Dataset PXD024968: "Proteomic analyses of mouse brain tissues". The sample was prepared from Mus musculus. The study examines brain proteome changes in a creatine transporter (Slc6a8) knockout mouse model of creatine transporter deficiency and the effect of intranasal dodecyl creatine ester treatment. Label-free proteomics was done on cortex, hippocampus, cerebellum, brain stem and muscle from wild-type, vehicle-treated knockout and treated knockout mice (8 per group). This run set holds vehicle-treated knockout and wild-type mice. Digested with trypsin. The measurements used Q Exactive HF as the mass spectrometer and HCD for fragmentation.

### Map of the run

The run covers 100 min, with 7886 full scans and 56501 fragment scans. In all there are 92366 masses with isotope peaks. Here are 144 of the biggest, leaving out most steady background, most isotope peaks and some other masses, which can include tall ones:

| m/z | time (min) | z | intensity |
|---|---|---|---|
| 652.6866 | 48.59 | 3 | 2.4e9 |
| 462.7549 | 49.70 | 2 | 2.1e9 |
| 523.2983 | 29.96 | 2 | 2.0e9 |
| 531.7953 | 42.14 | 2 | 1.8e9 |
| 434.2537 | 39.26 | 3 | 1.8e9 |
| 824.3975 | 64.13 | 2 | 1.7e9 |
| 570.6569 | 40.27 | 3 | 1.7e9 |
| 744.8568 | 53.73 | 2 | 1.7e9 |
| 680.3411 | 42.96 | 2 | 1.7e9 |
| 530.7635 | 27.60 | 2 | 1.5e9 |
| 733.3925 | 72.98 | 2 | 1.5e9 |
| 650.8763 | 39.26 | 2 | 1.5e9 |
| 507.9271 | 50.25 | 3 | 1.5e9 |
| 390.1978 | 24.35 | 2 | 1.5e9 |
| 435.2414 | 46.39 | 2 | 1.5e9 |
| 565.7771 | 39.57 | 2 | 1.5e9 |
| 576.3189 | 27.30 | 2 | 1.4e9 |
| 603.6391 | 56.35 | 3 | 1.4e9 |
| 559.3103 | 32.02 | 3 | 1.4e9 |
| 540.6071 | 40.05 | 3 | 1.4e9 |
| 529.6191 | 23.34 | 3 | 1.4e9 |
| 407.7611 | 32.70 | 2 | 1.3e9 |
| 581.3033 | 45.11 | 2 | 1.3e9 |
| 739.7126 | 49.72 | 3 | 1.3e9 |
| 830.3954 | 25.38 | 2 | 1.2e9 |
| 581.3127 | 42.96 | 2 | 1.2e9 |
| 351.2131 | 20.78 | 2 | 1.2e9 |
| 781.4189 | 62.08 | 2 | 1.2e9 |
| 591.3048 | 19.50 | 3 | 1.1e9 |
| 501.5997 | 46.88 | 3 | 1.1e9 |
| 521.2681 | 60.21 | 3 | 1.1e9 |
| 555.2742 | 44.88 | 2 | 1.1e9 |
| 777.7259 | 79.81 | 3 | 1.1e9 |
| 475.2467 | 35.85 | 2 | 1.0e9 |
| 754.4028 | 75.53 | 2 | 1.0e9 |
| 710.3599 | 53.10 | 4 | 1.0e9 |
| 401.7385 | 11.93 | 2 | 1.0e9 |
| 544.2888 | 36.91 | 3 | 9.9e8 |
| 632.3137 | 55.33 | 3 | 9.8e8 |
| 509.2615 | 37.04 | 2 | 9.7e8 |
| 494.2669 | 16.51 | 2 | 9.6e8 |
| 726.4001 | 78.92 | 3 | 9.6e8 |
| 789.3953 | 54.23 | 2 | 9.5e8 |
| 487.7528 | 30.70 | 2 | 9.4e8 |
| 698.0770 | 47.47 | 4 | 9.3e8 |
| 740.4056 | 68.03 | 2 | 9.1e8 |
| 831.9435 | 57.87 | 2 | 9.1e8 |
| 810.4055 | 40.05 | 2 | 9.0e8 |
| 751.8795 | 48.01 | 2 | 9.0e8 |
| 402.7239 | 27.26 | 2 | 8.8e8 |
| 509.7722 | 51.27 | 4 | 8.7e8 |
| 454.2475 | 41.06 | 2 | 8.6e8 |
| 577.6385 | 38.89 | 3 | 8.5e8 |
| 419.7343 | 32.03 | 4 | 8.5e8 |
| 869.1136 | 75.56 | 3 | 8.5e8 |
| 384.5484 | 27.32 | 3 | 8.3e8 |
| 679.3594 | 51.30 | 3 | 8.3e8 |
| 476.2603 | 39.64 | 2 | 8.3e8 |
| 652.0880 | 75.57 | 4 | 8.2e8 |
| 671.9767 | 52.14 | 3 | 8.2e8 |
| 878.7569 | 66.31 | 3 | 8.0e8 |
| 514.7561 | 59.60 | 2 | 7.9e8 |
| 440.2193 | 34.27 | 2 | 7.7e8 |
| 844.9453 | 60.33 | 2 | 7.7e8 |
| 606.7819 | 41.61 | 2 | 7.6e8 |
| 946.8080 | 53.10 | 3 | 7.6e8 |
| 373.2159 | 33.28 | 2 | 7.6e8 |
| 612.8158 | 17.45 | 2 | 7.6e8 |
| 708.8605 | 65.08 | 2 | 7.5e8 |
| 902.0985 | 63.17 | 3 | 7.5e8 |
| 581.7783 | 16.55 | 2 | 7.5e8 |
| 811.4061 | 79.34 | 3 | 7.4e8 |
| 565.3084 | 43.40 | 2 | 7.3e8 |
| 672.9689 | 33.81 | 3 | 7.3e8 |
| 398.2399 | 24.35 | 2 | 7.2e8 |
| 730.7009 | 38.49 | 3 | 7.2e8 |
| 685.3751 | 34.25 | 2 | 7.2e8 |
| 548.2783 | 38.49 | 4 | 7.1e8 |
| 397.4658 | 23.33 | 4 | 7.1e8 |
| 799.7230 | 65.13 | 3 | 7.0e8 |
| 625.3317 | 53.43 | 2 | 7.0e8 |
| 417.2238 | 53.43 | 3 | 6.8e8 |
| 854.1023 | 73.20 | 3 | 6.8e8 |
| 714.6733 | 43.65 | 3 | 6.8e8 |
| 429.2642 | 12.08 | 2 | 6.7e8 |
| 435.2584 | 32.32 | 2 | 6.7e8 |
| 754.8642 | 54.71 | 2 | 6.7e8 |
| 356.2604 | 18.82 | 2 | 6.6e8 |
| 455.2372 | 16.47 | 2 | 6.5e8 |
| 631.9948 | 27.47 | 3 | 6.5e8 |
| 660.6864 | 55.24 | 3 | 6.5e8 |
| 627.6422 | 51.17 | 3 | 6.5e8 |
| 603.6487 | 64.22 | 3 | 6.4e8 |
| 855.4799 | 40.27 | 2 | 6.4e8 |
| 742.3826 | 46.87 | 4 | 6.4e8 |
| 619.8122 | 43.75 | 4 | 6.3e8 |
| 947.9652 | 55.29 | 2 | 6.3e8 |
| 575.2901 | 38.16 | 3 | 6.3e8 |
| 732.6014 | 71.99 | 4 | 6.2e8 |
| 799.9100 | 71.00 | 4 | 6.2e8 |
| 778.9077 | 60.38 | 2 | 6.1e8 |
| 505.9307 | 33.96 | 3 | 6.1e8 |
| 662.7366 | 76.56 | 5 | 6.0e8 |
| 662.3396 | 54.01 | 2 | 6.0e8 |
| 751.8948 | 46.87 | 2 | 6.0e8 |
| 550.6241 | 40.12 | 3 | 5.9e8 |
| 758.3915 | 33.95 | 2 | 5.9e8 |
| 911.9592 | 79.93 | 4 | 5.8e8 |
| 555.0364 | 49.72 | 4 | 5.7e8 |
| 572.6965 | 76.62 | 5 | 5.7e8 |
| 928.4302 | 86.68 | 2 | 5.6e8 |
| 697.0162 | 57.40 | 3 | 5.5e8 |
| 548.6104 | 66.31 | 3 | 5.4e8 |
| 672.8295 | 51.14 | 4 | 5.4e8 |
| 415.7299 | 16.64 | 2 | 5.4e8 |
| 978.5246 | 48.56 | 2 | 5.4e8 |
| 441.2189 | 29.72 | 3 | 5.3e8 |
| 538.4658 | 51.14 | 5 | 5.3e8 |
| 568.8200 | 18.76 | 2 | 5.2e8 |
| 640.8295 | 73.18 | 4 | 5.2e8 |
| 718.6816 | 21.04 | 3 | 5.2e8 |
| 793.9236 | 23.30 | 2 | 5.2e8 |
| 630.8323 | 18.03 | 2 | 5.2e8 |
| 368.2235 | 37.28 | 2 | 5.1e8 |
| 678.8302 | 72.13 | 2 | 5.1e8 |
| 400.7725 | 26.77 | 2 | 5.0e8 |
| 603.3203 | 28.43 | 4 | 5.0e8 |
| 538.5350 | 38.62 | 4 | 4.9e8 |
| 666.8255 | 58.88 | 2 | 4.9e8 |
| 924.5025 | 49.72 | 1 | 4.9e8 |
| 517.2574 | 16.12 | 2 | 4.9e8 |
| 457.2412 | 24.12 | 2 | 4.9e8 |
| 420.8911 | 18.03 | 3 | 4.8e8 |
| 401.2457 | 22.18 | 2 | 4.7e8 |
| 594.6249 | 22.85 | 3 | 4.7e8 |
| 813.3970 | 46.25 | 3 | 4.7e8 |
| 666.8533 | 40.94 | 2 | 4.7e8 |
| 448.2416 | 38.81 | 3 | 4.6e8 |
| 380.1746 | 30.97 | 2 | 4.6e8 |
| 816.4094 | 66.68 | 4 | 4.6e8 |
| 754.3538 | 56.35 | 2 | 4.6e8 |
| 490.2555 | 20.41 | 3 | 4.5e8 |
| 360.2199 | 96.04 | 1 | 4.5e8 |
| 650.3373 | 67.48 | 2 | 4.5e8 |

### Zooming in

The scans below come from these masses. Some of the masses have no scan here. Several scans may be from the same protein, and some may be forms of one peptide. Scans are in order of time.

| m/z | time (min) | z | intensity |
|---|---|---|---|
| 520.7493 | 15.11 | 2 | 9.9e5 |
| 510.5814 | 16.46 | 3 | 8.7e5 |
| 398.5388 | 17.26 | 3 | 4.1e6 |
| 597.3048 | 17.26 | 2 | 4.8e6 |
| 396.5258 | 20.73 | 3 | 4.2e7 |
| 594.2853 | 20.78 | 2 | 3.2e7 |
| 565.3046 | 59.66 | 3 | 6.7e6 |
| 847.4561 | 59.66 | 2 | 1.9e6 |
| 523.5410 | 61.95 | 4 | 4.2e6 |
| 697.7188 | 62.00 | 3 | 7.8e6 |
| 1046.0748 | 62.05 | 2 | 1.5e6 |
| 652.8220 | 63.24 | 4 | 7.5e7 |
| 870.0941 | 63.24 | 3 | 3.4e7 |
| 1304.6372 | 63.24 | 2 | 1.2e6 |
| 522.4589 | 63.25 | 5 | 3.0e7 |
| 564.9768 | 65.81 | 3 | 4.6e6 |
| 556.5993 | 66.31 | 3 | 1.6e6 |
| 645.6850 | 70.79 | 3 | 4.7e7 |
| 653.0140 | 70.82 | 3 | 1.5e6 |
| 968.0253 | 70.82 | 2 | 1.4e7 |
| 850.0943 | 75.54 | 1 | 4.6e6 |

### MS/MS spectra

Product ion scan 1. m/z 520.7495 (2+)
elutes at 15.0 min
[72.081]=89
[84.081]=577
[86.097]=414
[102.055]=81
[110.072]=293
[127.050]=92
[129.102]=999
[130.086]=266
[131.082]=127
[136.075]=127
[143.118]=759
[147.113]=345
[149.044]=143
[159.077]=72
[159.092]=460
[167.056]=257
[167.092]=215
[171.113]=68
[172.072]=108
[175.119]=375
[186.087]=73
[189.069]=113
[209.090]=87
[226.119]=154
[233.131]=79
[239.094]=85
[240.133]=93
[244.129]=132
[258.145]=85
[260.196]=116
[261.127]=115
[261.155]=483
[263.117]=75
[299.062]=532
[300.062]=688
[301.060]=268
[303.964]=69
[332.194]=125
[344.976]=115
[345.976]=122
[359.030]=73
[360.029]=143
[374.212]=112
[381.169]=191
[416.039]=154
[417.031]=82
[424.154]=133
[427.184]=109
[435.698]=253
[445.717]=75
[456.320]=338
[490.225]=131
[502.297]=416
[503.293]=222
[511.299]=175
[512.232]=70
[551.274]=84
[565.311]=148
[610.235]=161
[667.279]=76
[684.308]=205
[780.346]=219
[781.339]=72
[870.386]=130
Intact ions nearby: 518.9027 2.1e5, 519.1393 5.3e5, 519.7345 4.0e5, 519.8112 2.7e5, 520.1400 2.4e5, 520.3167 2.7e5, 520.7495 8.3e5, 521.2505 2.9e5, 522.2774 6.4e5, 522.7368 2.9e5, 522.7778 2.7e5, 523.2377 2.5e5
Putative peptide: GIWH[Carbamidomethyl]NDNK (prob. 90%)
Source protein: Creatine kinase M-type (Ckm, P07310) (or a close relative)
Ions assigned: K-NH3 immonium 84.081; L/I immonium 86.097; H immonium 110.072; y(1)-H2O+ 129.102; y(1)-NH3+ 130.086; a(2)+ 143.118; y(1)+ 147.113; W immonium 159.092; b(2)+ 171.113; y(2)-NH3+ 244.129; y(2)+ 261.155; y(6)-NH3++ 427.184; y(6)++ 435.698; y(4)+ 490.225; p-NH3++ 512.232; b(4)+ 551.274; WH[Carbamidomethyl]ND internal 610.235; y(5)-NH3+ 667.279; y(5)+ 684.308; b(6)+ 780.346; y(6)+ 870.386

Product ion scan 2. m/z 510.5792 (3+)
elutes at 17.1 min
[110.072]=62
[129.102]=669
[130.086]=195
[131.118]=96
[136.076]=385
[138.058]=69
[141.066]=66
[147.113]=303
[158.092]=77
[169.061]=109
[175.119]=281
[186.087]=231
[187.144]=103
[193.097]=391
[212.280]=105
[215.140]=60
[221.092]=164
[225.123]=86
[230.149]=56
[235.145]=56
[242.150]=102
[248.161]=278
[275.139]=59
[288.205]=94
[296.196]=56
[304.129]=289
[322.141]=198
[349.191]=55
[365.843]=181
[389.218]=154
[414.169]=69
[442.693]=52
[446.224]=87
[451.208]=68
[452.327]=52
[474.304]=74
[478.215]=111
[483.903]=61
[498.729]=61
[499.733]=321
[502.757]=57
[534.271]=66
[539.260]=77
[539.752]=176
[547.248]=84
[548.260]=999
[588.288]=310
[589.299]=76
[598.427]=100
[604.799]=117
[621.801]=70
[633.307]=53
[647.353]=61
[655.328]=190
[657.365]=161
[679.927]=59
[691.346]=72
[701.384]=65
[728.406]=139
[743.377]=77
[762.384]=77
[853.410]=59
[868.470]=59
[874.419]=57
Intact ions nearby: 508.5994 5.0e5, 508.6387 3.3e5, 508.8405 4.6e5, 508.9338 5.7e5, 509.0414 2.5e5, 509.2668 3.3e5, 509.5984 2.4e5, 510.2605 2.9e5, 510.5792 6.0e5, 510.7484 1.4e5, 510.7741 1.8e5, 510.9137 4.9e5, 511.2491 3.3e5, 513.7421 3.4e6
Putative peptide: GYTLPPHC[Carbamidomethyl]SRGER (prob. 99%)
Source protein: Creatine kinase M-type (Ckm, P07310)
Ions assigned: H immonium 110.072; Y immonium 136.076; y(1)-NH3+ 158.092; y(1)+ 175.119; TL-CO internal 187.144; a(2)+ 193.097; TL internal 215.140; b(2)+ 221.092; b(3)-H2O+ 304.129; b(3)+ 322.141; y(7)-NH3++ 442.693; y(7)++ 451.208; y(8)++ 499.733; y(9)-H2O++ 539.260; y(9)-NH3++ 539.752; y(9)++ 548.260; y(10)++ 604.799; y(11)++ 655.328

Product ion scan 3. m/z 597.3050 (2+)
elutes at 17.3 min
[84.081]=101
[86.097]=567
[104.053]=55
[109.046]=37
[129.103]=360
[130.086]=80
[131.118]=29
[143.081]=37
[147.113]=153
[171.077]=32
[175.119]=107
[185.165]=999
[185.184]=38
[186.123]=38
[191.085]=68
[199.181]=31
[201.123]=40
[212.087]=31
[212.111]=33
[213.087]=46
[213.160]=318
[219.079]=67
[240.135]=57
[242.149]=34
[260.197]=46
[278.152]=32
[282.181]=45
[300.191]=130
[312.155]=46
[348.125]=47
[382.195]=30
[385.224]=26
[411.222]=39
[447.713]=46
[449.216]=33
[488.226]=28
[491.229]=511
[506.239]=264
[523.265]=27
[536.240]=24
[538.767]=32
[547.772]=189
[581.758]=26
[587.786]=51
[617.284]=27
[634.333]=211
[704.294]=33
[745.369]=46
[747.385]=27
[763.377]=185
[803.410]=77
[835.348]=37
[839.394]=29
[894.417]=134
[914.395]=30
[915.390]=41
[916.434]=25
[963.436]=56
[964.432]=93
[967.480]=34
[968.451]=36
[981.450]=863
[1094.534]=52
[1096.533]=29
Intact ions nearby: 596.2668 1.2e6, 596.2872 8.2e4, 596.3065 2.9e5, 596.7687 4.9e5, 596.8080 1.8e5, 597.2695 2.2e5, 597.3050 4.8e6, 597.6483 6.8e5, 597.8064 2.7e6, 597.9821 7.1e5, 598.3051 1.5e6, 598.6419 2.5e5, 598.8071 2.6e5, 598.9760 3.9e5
Putative peptide: VISMEKGGNMK (prob. 99%)
Source protein: Creatine kinase M-type (Ckm, P07310) (or a close relative)
Ions assigned: K-NH3 immonium 84.081; L/I immonium 86.097; M immonium 104.053; y(1)-H2O+ 129.103; y(1)-NH3+ 130.086; y(1)+ 147.113; a(2)+ 185.165; KG internal 186.123; SM-CO internal 191.085; IS internal 201.123; b(2)+ 213.160; SM internal 219.079; y(2)+ 278.152; b(3)-H2O+ 282.181; b(3)+ 300.191; SME internal 348.125; y(7)++ 382.195; y(8)++ 447.713; y(4)+ 449.216; y(9)++ 491.229; y(5)+ 506.239; y(10)-H2O++ 538.767; y(10)++ 547.772; y(6)+ 634.333; y(7)-H2O+ 745.369; y(7)+ 763.377; y(8)+ 894.417; y(9)-H2O+ 963.436; y(9)-NH3+ 964.432; y(9)+ 981.450; y(10)+ 1094.534

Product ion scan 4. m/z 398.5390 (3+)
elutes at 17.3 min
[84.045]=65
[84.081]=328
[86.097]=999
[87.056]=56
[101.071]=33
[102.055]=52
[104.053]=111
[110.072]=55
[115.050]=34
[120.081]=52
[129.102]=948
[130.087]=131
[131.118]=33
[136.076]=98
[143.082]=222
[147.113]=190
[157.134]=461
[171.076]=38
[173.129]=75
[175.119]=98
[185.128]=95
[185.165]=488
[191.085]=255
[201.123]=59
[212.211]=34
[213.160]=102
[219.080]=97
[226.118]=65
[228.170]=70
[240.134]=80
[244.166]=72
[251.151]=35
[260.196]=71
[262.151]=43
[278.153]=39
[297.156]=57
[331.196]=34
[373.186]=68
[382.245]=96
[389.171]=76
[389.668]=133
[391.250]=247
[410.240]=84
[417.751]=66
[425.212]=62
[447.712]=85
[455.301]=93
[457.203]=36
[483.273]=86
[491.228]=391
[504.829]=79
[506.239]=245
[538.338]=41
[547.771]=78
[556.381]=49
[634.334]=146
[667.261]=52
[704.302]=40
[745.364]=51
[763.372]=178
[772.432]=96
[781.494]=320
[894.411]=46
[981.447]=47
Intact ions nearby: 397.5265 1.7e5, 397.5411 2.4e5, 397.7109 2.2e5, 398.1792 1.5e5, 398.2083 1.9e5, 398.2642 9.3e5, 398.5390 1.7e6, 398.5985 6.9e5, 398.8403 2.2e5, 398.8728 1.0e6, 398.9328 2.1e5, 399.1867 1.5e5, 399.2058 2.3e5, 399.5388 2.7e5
Same neutral mass as scan 3, at another charge and at about the same time. The peaks in common include that scan's y(5)+, y(6)+, y(7)+, y(8)+, y(8)++, y(9)+, y(9)++ and y(10)++.
Putative peptide: VISMEKGGNMK (prob. 99%)
Source protein: Creatine kinase M-type (Ckm, P07310) (or a close relative)
Ions assigned: E-H2O immonium 84.045; K-NH3 immonium 84.081; L/I immonium 86.097; N immonium 87.056; E immonium 102.055; M immonium 104.053; y(1)-H2O+ 129.102; y(1)-NH3+ 130.087; y(1)+ 147.113; a(2)+ 185.165; b(2)+ 213.160; y(2)+ 278.153; y(7)-H2O++ 373.186; y(8)++ 447.712; y(9)++ 491.228; y(5)+ 506.239; y(10)++ 547.771; y(6)+ 634.334; y(7)-H2O+ 745.364; y(7)+ 763.372; y(8)+ 894.411; y(9)+ 981.447

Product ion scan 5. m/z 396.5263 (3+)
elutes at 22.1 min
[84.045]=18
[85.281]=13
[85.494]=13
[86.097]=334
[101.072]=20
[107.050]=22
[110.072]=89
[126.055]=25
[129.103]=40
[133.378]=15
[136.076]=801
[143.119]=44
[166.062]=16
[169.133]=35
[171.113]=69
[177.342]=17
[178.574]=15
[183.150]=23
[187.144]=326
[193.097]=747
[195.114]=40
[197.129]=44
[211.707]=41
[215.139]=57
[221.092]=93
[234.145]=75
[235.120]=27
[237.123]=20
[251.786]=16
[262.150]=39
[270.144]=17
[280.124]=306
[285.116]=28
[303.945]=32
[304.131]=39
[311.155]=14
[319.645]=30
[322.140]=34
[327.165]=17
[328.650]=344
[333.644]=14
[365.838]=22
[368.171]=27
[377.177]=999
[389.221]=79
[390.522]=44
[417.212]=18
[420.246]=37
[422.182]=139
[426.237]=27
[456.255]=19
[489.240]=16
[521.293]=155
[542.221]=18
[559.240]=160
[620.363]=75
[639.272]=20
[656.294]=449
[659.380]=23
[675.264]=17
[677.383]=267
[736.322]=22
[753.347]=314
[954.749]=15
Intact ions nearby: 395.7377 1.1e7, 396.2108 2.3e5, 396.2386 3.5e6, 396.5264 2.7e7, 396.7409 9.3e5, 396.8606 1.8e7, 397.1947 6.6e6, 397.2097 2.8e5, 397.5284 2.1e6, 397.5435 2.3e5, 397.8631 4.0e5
Compared with scan 2, this peptide measures about 342.16 Da lighter. The peaks in common include that scan's b(2)+ and b(3)+. Moved by the same mass, divided by the ion's charge: that scan's y(7)++ to 280.124 (y(4)++ here), y(8)++ to 328.650 (y(5)++ here), y(9)++ to 377.177 (y(6)++ here).
Putative peptide: GYTLPPHC[Carbamidomethyl]SR (prob. 99%)
Source protein: Creatine kinase M-type (Ckm, P07310)
Ions assigned: L/I immonium 86.097; H immonium 110.072; Y immonium 136.076; TL-CO internal 187.144; a(2)+ 193.097; PP internal 195.114; TL-H2O internal 197.129; TL internal 215.139; b(2)+ 221.092; PH internal 235.120; y(2)+ 262.150; y(4)++ 280.124; b(3)-H2O+ 304.131; y(5)-H2O++ 319.645; b(3)+ 322.140; y(5)++ 328.650; y(6)-H2O++ 368.171; y(6)++ 377.177; p-H2O+++ 390.522; b(4)-H2O+ 417.212; y(3)+ 422.182; y(4)+ 559.240; y(5)-NH3+ 639.272; y(5)+ 656.294; y(6)-NH3+ 736.322; y(6)+ 753.347

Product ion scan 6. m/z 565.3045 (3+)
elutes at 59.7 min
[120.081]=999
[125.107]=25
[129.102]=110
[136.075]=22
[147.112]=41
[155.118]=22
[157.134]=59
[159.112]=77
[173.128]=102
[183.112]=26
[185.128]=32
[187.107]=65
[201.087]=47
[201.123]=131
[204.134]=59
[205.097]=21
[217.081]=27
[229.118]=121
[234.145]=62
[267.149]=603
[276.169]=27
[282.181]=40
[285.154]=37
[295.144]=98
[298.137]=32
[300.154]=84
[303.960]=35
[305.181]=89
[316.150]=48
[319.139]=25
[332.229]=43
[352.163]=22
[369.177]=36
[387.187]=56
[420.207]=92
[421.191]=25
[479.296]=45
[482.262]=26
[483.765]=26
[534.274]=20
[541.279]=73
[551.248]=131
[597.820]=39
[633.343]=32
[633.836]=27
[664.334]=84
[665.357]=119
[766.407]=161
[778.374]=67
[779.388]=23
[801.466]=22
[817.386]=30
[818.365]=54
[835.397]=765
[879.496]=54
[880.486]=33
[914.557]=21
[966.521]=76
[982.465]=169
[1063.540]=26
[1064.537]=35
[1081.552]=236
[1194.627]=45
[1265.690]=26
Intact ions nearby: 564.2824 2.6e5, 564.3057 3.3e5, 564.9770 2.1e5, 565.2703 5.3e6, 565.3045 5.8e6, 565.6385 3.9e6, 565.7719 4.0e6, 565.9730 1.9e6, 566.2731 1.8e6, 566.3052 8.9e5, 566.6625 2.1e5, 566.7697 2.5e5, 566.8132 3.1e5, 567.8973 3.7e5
Putative peptide: LSVEALN[Deamidated]SLTGEFKGK (prob. 99%)
Source protein: Creatine kinase M-type (Ckm, P07310)
Ions assigned: F immonium 120.081; y(1)-H2O+ 129.102; y(1)+ 147.112; AL-CO internal 157.134; a(2)+ 173.128; b(2)-H2O+ 183.112; AL internal 185.128; y(2)-NH3+ 187.107; EA internal 201.087; b(2)+ 201.123; y(2)+ 204.134; VE internal 229.118; FK internal 276.169; b(3)-H2O+ 282.181; SVE-H2O internal 298.137; VEA internal 300.154; SVE internal 316.150; y(3)+ 332.229; SVEA internal 387.187; y(4)+ 479.296; b(5)-H2O+ 482.262; y(9)++ 483.765; y(10)++ 541.279; y(11)++ 597.820; y(12)++ 633.343; y(6)+ 665.357; y(7)+ 766.407; y(8)+ 879.496; y(9)+ 966.521; y(10)-H2O+ 1063.540; y(10)-H2O+ 13C 1064.537; y(10)+ 1081.552; y(11)+ 1194.627

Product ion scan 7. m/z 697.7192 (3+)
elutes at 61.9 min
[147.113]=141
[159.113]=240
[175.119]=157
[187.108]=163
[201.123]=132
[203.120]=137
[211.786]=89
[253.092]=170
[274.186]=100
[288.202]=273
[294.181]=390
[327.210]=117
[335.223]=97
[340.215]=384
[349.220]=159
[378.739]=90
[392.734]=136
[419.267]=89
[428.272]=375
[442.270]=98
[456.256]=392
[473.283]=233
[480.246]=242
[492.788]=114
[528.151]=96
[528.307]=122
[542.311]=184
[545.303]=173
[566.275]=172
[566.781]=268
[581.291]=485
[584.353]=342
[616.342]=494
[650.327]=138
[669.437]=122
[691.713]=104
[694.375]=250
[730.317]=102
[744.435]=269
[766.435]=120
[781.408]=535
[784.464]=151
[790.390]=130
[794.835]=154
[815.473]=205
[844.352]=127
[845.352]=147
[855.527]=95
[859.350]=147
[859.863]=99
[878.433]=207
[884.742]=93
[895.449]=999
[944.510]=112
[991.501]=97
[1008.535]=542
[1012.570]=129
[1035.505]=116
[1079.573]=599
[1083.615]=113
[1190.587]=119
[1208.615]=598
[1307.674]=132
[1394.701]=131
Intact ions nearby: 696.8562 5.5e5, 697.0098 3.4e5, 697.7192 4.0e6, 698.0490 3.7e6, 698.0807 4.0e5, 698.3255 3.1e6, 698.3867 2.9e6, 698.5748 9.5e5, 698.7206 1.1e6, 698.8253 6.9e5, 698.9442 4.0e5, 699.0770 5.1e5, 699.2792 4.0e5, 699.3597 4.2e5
Putative peptide: RAVEKLSVEALNSLTGEFK (prob. 99%)
Source protein: Creatine kinase M-type (Ckm, P07310)
Ions assigned: y(1)+ 147.113; SV-CO internal 159.113; SV internal 187.108; LS internal 201.123; y(2)+ 294.181; b(3)+ 327.210; b(6)-H2O++ 340.215; b(6)++ 349.220; b(7)++ 392.734; b(8)++ 442.270; b(4)+ 456.256; y(4)+ 480.246; b(10)++ 542.311; y(5)+ 581.291; b(5)+ 584.353; p-H2O+++ 691.713; y(6)+ 694.375; y(7)+ 781.408; b(7)+ 784.464; y(8)-NH3+ 878.433; y(8)+ 895.449; y(9)-NH3+ 991.501; y(9)+ 1008.535; b(9)+ 1012.570; y(10)+ 1079.573; b(10)+ 1083.615; y(11)+ 1208.615; y(12)+ 1307.674; y(13)+ 1394.701

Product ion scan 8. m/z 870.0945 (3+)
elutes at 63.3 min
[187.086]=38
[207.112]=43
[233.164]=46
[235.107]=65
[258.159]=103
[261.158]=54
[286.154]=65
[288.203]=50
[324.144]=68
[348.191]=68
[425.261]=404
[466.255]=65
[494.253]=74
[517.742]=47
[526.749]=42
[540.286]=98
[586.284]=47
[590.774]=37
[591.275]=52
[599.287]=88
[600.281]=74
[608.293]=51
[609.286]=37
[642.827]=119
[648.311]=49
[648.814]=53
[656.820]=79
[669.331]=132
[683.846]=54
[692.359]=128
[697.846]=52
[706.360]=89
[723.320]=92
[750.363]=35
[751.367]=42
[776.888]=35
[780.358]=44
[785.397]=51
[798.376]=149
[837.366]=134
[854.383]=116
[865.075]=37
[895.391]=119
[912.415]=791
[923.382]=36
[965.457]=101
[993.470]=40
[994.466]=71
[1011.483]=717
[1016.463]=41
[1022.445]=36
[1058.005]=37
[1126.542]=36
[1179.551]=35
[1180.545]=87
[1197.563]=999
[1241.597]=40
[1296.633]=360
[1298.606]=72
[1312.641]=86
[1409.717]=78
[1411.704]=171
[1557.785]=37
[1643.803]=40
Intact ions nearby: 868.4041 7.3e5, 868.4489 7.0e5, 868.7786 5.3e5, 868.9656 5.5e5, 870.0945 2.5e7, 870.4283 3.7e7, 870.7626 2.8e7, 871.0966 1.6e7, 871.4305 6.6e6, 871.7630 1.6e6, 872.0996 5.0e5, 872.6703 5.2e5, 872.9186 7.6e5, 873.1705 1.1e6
Putative peptide: GIWHNDNKSFLVWVNEEDHLR (prob. 99%)
Source protein: Creatine kinase M-type (Ckm, P07310)
Ions assigned: SF-CO internal 207.112; FL-CO internal 233.164; SF internal 235.107; VW-CO internal 258.159; FL internal 261.158; VW internal 286.154; y(2)+ 288.203; WH internal 324.144; SFL internal 348.191; y(3)+ 425.261; a(4)+ 466.255; b(4)+ 494.253; b(9)-H2O++ 517.742; b(9)++ 526.749; y(4)+ 540.286; y(9)-NH3++ 590.774; y(9)-NH3++ 13C 591.275; y(9)++ 599.287; b(10)++ 600.281; b(5)+ 608.293; b(11)-NH3++ 648.311; y(10)++ 648.814; b(11)++ 656.820; y(5)+ 669.331; b(12)-NH3++ 697.846; b(12)++ 706.360; b(6)+ 723.320; y(18)+++ 751.367; y(6)-H2O+ 780.358; y(6)+ 798.376; b(7)+ 837.366; y(7)-NH3+ 895.391; y(7)+ 912.415; b(8)+ 965.457; y(8)-H2O+ 993.470; y(8)-NH3+ 994.466; y(8)+ 1011.483; y(17)++ 1058.005; y(18)++ 1126.542; y(9)-H2O+ 1179.551; y(9)-NH3+ 1180.545; y(9)+ 1197.563; y(10)+ 1296.633; b(11)+ 1312.641; y(11)+ 1409.717; b(12)+ 1411.704; y(13)+ 1643.803

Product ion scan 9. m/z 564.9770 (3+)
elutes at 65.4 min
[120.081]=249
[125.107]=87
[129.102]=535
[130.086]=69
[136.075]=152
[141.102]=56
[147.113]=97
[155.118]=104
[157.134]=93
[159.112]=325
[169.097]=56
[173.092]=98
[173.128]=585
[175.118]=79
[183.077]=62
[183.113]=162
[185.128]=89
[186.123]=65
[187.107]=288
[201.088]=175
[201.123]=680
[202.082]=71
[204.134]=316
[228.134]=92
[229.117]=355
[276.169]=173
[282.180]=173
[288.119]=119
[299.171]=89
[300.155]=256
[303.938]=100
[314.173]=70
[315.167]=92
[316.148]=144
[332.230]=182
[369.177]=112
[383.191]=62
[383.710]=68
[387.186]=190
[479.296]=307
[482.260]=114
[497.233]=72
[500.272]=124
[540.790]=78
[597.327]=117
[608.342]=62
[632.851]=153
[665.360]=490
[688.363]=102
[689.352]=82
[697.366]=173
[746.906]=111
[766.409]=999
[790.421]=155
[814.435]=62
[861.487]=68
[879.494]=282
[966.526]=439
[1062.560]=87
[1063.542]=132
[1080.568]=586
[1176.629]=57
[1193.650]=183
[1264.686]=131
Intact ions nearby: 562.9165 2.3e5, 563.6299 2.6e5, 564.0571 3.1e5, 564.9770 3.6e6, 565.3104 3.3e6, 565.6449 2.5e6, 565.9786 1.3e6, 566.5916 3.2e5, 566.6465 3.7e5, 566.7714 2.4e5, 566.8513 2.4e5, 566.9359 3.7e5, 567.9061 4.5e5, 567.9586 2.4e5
Relative to scan 6, this peptide measures about 0.98 Da lighter. Shared peaks include scan 6's y(1)+, y(2)+, y(3)+, y(4)+, y(6)+, y(7)+, y(8)+ and y(9)+. Moved by the same mass, divided by the ion's charge: scan 6's y(10)+ to 1080.568, y(10)++ to 540.790, y(11)+ to 1193.650, y(11)++ to 597.327, y(12)++ to 632.851.
Putative peptide: LSVEALNSLTGEFKGK (prob. 99%)
Source protein: Creatine kinase M-type (Ckm, P07310)
Ions assigned: F immonium 120.081; y(1)-H2O+ 129.102; y(1)-NH3+ 130.086; y(1)+ 147.113; AL-CO internal 157.134; EA-CO internal 173.092; a(2)+ 173.128; EA-H2O internal 183.077; b(2)-H2O+ 183.113; AL internal 185.128; y(2)-H2O+ 186.123; y(2)-NH3+ 187.107; EA internal 201.088; b(2)+ 201.123; NS internal 202.082; y(2)+ 204.134; LN internal 228.134; VE internal 229.117; FK internal 276.169; b(3)-H2O+ 282.180; TGE internal 288.119; ALN internal 299.171; VEA internal 300.155; EAL internal 314.173; LNS internal 315.167; SVE internal 316.148; y(3)+ 332.230; y(7)++ 383.710; SVEA internal 387.186; y(4)+ 479.296; b(5)-H2O+ 482.260; b(5)+ 500.272; y(10)++ 540.790; y(11)++ 597.327; y(5)+ 608.342; y(12)++ 632.851; y(6)+ 665.360; y(13)-H2O++ 688.363; y(13)++ 697.366; y(14)++ 746.906; y(7)+ 766.409; y(15)++ 790.421; b(8)+ 814.435; y(8)-H2O+ 861.487; y(8)+ 879.494; y(9)+ 966.526; y(10)-H2O+ 1062.560; y(10)-NH3+ 1063.542; y(10)+ 1080.568; y(11)-NH3+ 1176.629; y(11)+ 1193.650; y(12)+ 1264.686

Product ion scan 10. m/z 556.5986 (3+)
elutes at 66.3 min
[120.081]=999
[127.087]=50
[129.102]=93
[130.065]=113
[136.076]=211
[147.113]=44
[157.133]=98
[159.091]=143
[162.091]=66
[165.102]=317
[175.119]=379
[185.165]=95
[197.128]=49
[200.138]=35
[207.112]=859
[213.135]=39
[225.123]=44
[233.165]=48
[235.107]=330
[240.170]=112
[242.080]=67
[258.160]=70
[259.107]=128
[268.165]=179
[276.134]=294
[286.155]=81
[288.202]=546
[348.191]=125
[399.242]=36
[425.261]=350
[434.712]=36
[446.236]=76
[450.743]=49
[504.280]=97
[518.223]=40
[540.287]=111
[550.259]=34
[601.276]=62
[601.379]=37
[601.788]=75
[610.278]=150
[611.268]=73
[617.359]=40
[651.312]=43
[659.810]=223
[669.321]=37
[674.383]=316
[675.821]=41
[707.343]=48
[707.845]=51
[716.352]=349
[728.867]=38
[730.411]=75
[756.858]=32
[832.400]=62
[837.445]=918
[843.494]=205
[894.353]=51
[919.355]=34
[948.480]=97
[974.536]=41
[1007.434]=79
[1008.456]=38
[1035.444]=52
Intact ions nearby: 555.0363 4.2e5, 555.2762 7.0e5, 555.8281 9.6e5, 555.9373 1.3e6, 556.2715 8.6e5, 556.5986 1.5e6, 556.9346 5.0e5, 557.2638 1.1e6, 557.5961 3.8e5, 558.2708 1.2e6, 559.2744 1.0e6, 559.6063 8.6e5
Relative to scan 8, this peptide measures about 940.49 Da lighter. Shared peaks include scan 8's y(2)+, y(3)+, y(4)+ and y(5)+.
Putative peptide: SFLVWVNEEDHLR with an aluminium ion in place of three protons (+23.958 Da); the site is not settled (prob. 90%)
Source protein: Creatine kinase M-type (Ckm, P07310)
Ions assigned: F immonium 120.081; W immonium 159.091; y(1)+ 175.119; a(2)+ 207.112; y(3)++ 213.135; b(2)+ 235.107; VW-CO internal 258.160; VW internal 286.155; y(2)+ 288.202; b(3)+ 348.191; LVW internal 399.242; y(3)+ 425.261; y(8)++ 518.223; y(4)+ 540.287; y(9)++ 611.268; y(5)-H2O+ 651.312; y(5)+ 669.321; y(7)-NH3+ 919.355; y(8)+ 1035.444

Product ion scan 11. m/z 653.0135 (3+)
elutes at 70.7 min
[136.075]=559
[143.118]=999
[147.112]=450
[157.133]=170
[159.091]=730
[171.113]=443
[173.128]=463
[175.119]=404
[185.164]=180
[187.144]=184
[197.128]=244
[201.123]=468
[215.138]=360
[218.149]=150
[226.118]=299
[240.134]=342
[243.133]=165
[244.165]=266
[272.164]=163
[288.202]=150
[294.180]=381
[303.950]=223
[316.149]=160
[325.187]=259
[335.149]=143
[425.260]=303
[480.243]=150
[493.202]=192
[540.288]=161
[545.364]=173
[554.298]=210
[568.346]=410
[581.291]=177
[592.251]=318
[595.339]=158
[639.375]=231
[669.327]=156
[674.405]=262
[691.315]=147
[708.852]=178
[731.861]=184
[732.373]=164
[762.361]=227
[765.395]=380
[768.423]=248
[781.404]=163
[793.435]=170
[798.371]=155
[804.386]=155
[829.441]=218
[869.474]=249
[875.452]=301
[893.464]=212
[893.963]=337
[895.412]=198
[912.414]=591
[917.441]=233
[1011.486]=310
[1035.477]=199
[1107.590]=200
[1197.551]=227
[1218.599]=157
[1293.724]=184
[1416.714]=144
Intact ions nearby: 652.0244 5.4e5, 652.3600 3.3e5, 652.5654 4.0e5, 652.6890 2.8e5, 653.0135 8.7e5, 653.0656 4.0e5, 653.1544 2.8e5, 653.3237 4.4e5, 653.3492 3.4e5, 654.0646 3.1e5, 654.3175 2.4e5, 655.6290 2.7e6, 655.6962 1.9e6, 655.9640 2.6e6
Putative peptide: unidentified

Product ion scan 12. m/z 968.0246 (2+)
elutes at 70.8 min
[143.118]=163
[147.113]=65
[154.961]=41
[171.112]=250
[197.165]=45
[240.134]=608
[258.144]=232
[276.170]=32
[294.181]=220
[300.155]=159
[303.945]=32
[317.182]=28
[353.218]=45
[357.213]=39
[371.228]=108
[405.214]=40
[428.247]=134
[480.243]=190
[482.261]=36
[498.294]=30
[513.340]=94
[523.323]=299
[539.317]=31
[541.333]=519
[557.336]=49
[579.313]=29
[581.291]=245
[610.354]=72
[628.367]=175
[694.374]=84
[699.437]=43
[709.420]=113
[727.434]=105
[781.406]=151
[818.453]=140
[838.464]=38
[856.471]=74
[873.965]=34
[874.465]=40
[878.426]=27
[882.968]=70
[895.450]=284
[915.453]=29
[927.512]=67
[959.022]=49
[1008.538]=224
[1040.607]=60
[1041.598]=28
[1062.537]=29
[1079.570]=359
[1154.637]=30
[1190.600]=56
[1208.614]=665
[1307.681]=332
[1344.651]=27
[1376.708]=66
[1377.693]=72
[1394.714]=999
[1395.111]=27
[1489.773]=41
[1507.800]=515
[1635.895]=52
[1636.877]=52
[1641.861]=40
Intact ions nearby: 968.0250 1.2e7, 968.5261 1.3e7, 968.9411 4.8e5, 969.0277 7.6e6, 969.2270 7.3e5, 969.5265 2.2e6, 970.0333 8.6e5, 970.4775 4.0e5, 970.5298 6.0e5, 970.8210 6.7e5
Compared with scan 7, this peptide measures about 156.10 Da lighter. The peaks in common include that scan's y(6)+, y(7)+, y(8)+, y(9)+, y(10)+, y(11)+, y(12)+ and y(13)+. Shifted by that mass: that scan's b(3)+ to 171.112 (b(2)+ here), b(4)+ to 300.155 (b(3)+ here), b(5)+ to 428.247 (b(4)+ here), b(7)+ to 628.367 (b(6)+ here), b(9)+ to 856.471 (b(8)+ here).
Putative peptide: AVEKLSVEALNSLTGEFK (prob. 99%)
Source protein: Creatine kinase M-type (Ckm, P07310)
Ions assigned: a(2)+ 143.118; y(1)+ 147.113; b(2)+ 171.112; EK-H2O internal 240.134; EK internal 258.144; y(2)-H2O+ 276.170; y(2)+ 294.181; b(3)+ 300.155; EKL-H2O internal 353.218; VEK internal 357.213; EKL internal 371.228; y(3)-H2O+ 405.214; b(4)+ 428.247; y(4)+ 480.243; a(5)+ 513.340; b(5)-H2O+ 523.323; b(5)+ 541.333; y(5)+ 581.291; b(6)-H2O+ 610.354; b(6)+ 628.367; y(6)+ 694.374; a(7)+ 699.437; b(7)-H2O+ 709.420; b(7)+ 727.434; y(7)+ 781.406; y(15)++ 818.453; b(8)-H2O+ 838.464; b(8)+ 856.471; y(16)-H2O++ 873.965; y(16)-NH3++ 874.465; y(8)-NH3+ 878.426; y(16)++ 882.968; y(8)+ 895.450; b(9)+ 927.512; p-H2O++ 959.022; y(9)+ 1008.538; y(10)-NH3+ 1062.537; y(10)+ 1079.570; b(11)+ 1154.637; y(11)-H2O+ 1190.600; y(11)+ 1208.614; y(12)+ 1307.681; y(13)-H2O+ 1376.708; y(13)-NH3+ 1377.693; y(13)+ 1394.714; y(14)+ 1507.800; y(15)+ 1635.895; b(16)+ 1641.861

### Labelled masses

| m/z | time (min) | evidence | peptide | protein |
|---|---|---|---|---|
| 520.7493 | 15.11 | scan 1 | GIWH[Carbamidomethyl]NDNK | Ckm (or a close relative) |
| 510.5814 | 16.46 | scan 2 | GYTLPPHC[Carbamidomethyl]SRGER | Ckm |
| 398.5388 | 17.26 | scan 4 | VISMEKGGNMK | Ckm (or a close relative) |
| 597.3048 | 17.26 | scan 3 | VISMEKGGNMK | Ckm (or a close relative) |
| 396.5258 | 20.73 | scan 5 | GYTLPPHC[Carbamidomethyl]SR | Ckm |
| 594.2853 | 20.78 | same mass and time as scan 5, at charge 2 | GYTLPPHC[Carbamidomethyl]SR | Ckm |
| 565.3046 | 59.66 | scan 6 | LSVEALN[Deamidated]SLTGEFKGK | Ckm |
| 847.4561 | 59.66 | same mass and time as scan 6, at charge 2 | LSVEALN[Deamidated]SLTGEFKGK | Ckm |
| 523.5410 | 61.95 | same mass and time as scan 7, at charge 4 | RAVEKLSVEALNSLTGEFK | Ckm |
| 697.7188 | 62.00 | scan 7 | RAVEKLSVEALNSLTGEFK | Ckm |
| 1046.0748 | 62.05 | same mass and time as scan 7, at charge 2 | RAVEKLSVEALNSLTGEFK | Ckm |
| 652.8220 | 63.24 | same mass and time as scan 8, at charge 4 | GIWHNDNKSFLVWVNEEDHLR | Ckm |
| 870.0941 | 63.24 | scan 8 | GIWHNDNKSFLVWVNEEDHLR | Ckm |
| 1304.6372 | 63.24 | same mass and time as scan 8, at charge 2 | GIWHNDNKSFLVWVNEEDHLR | Ckm |
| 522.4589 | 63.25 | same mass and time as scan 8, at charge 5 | GIWHNDNKSFLVWVNEEDHLR | Ckm |
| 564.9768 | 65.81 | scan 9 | LSVEALNSLTGEFKGK | Ckm |
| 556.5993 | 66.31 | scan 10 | SFLVWVNEEDHLR plus an aluminium ion in place of three protons (+23.958 Da), site not determined | Ckm |
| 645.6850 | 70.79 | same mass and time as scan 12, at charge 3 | AVEKLSVEALNSLTGEFK | Ckm |
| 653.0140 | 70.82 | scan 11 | unassigned | - |
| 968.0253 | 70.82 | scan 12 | AVEKLSVEALNSLTGEFK | Ckm |
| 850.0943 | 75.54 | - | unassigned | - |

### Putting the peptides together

- Scans 1, 2, 3, 4, 5, 6, 7, 8, 9, 10 and 12: 9 peptides of Creatine kinase M-type (Ckm, P07310). These scans cover residues 139-172 and 216-247 of its 381 residues. 2 of the peptides could also come from a close relative.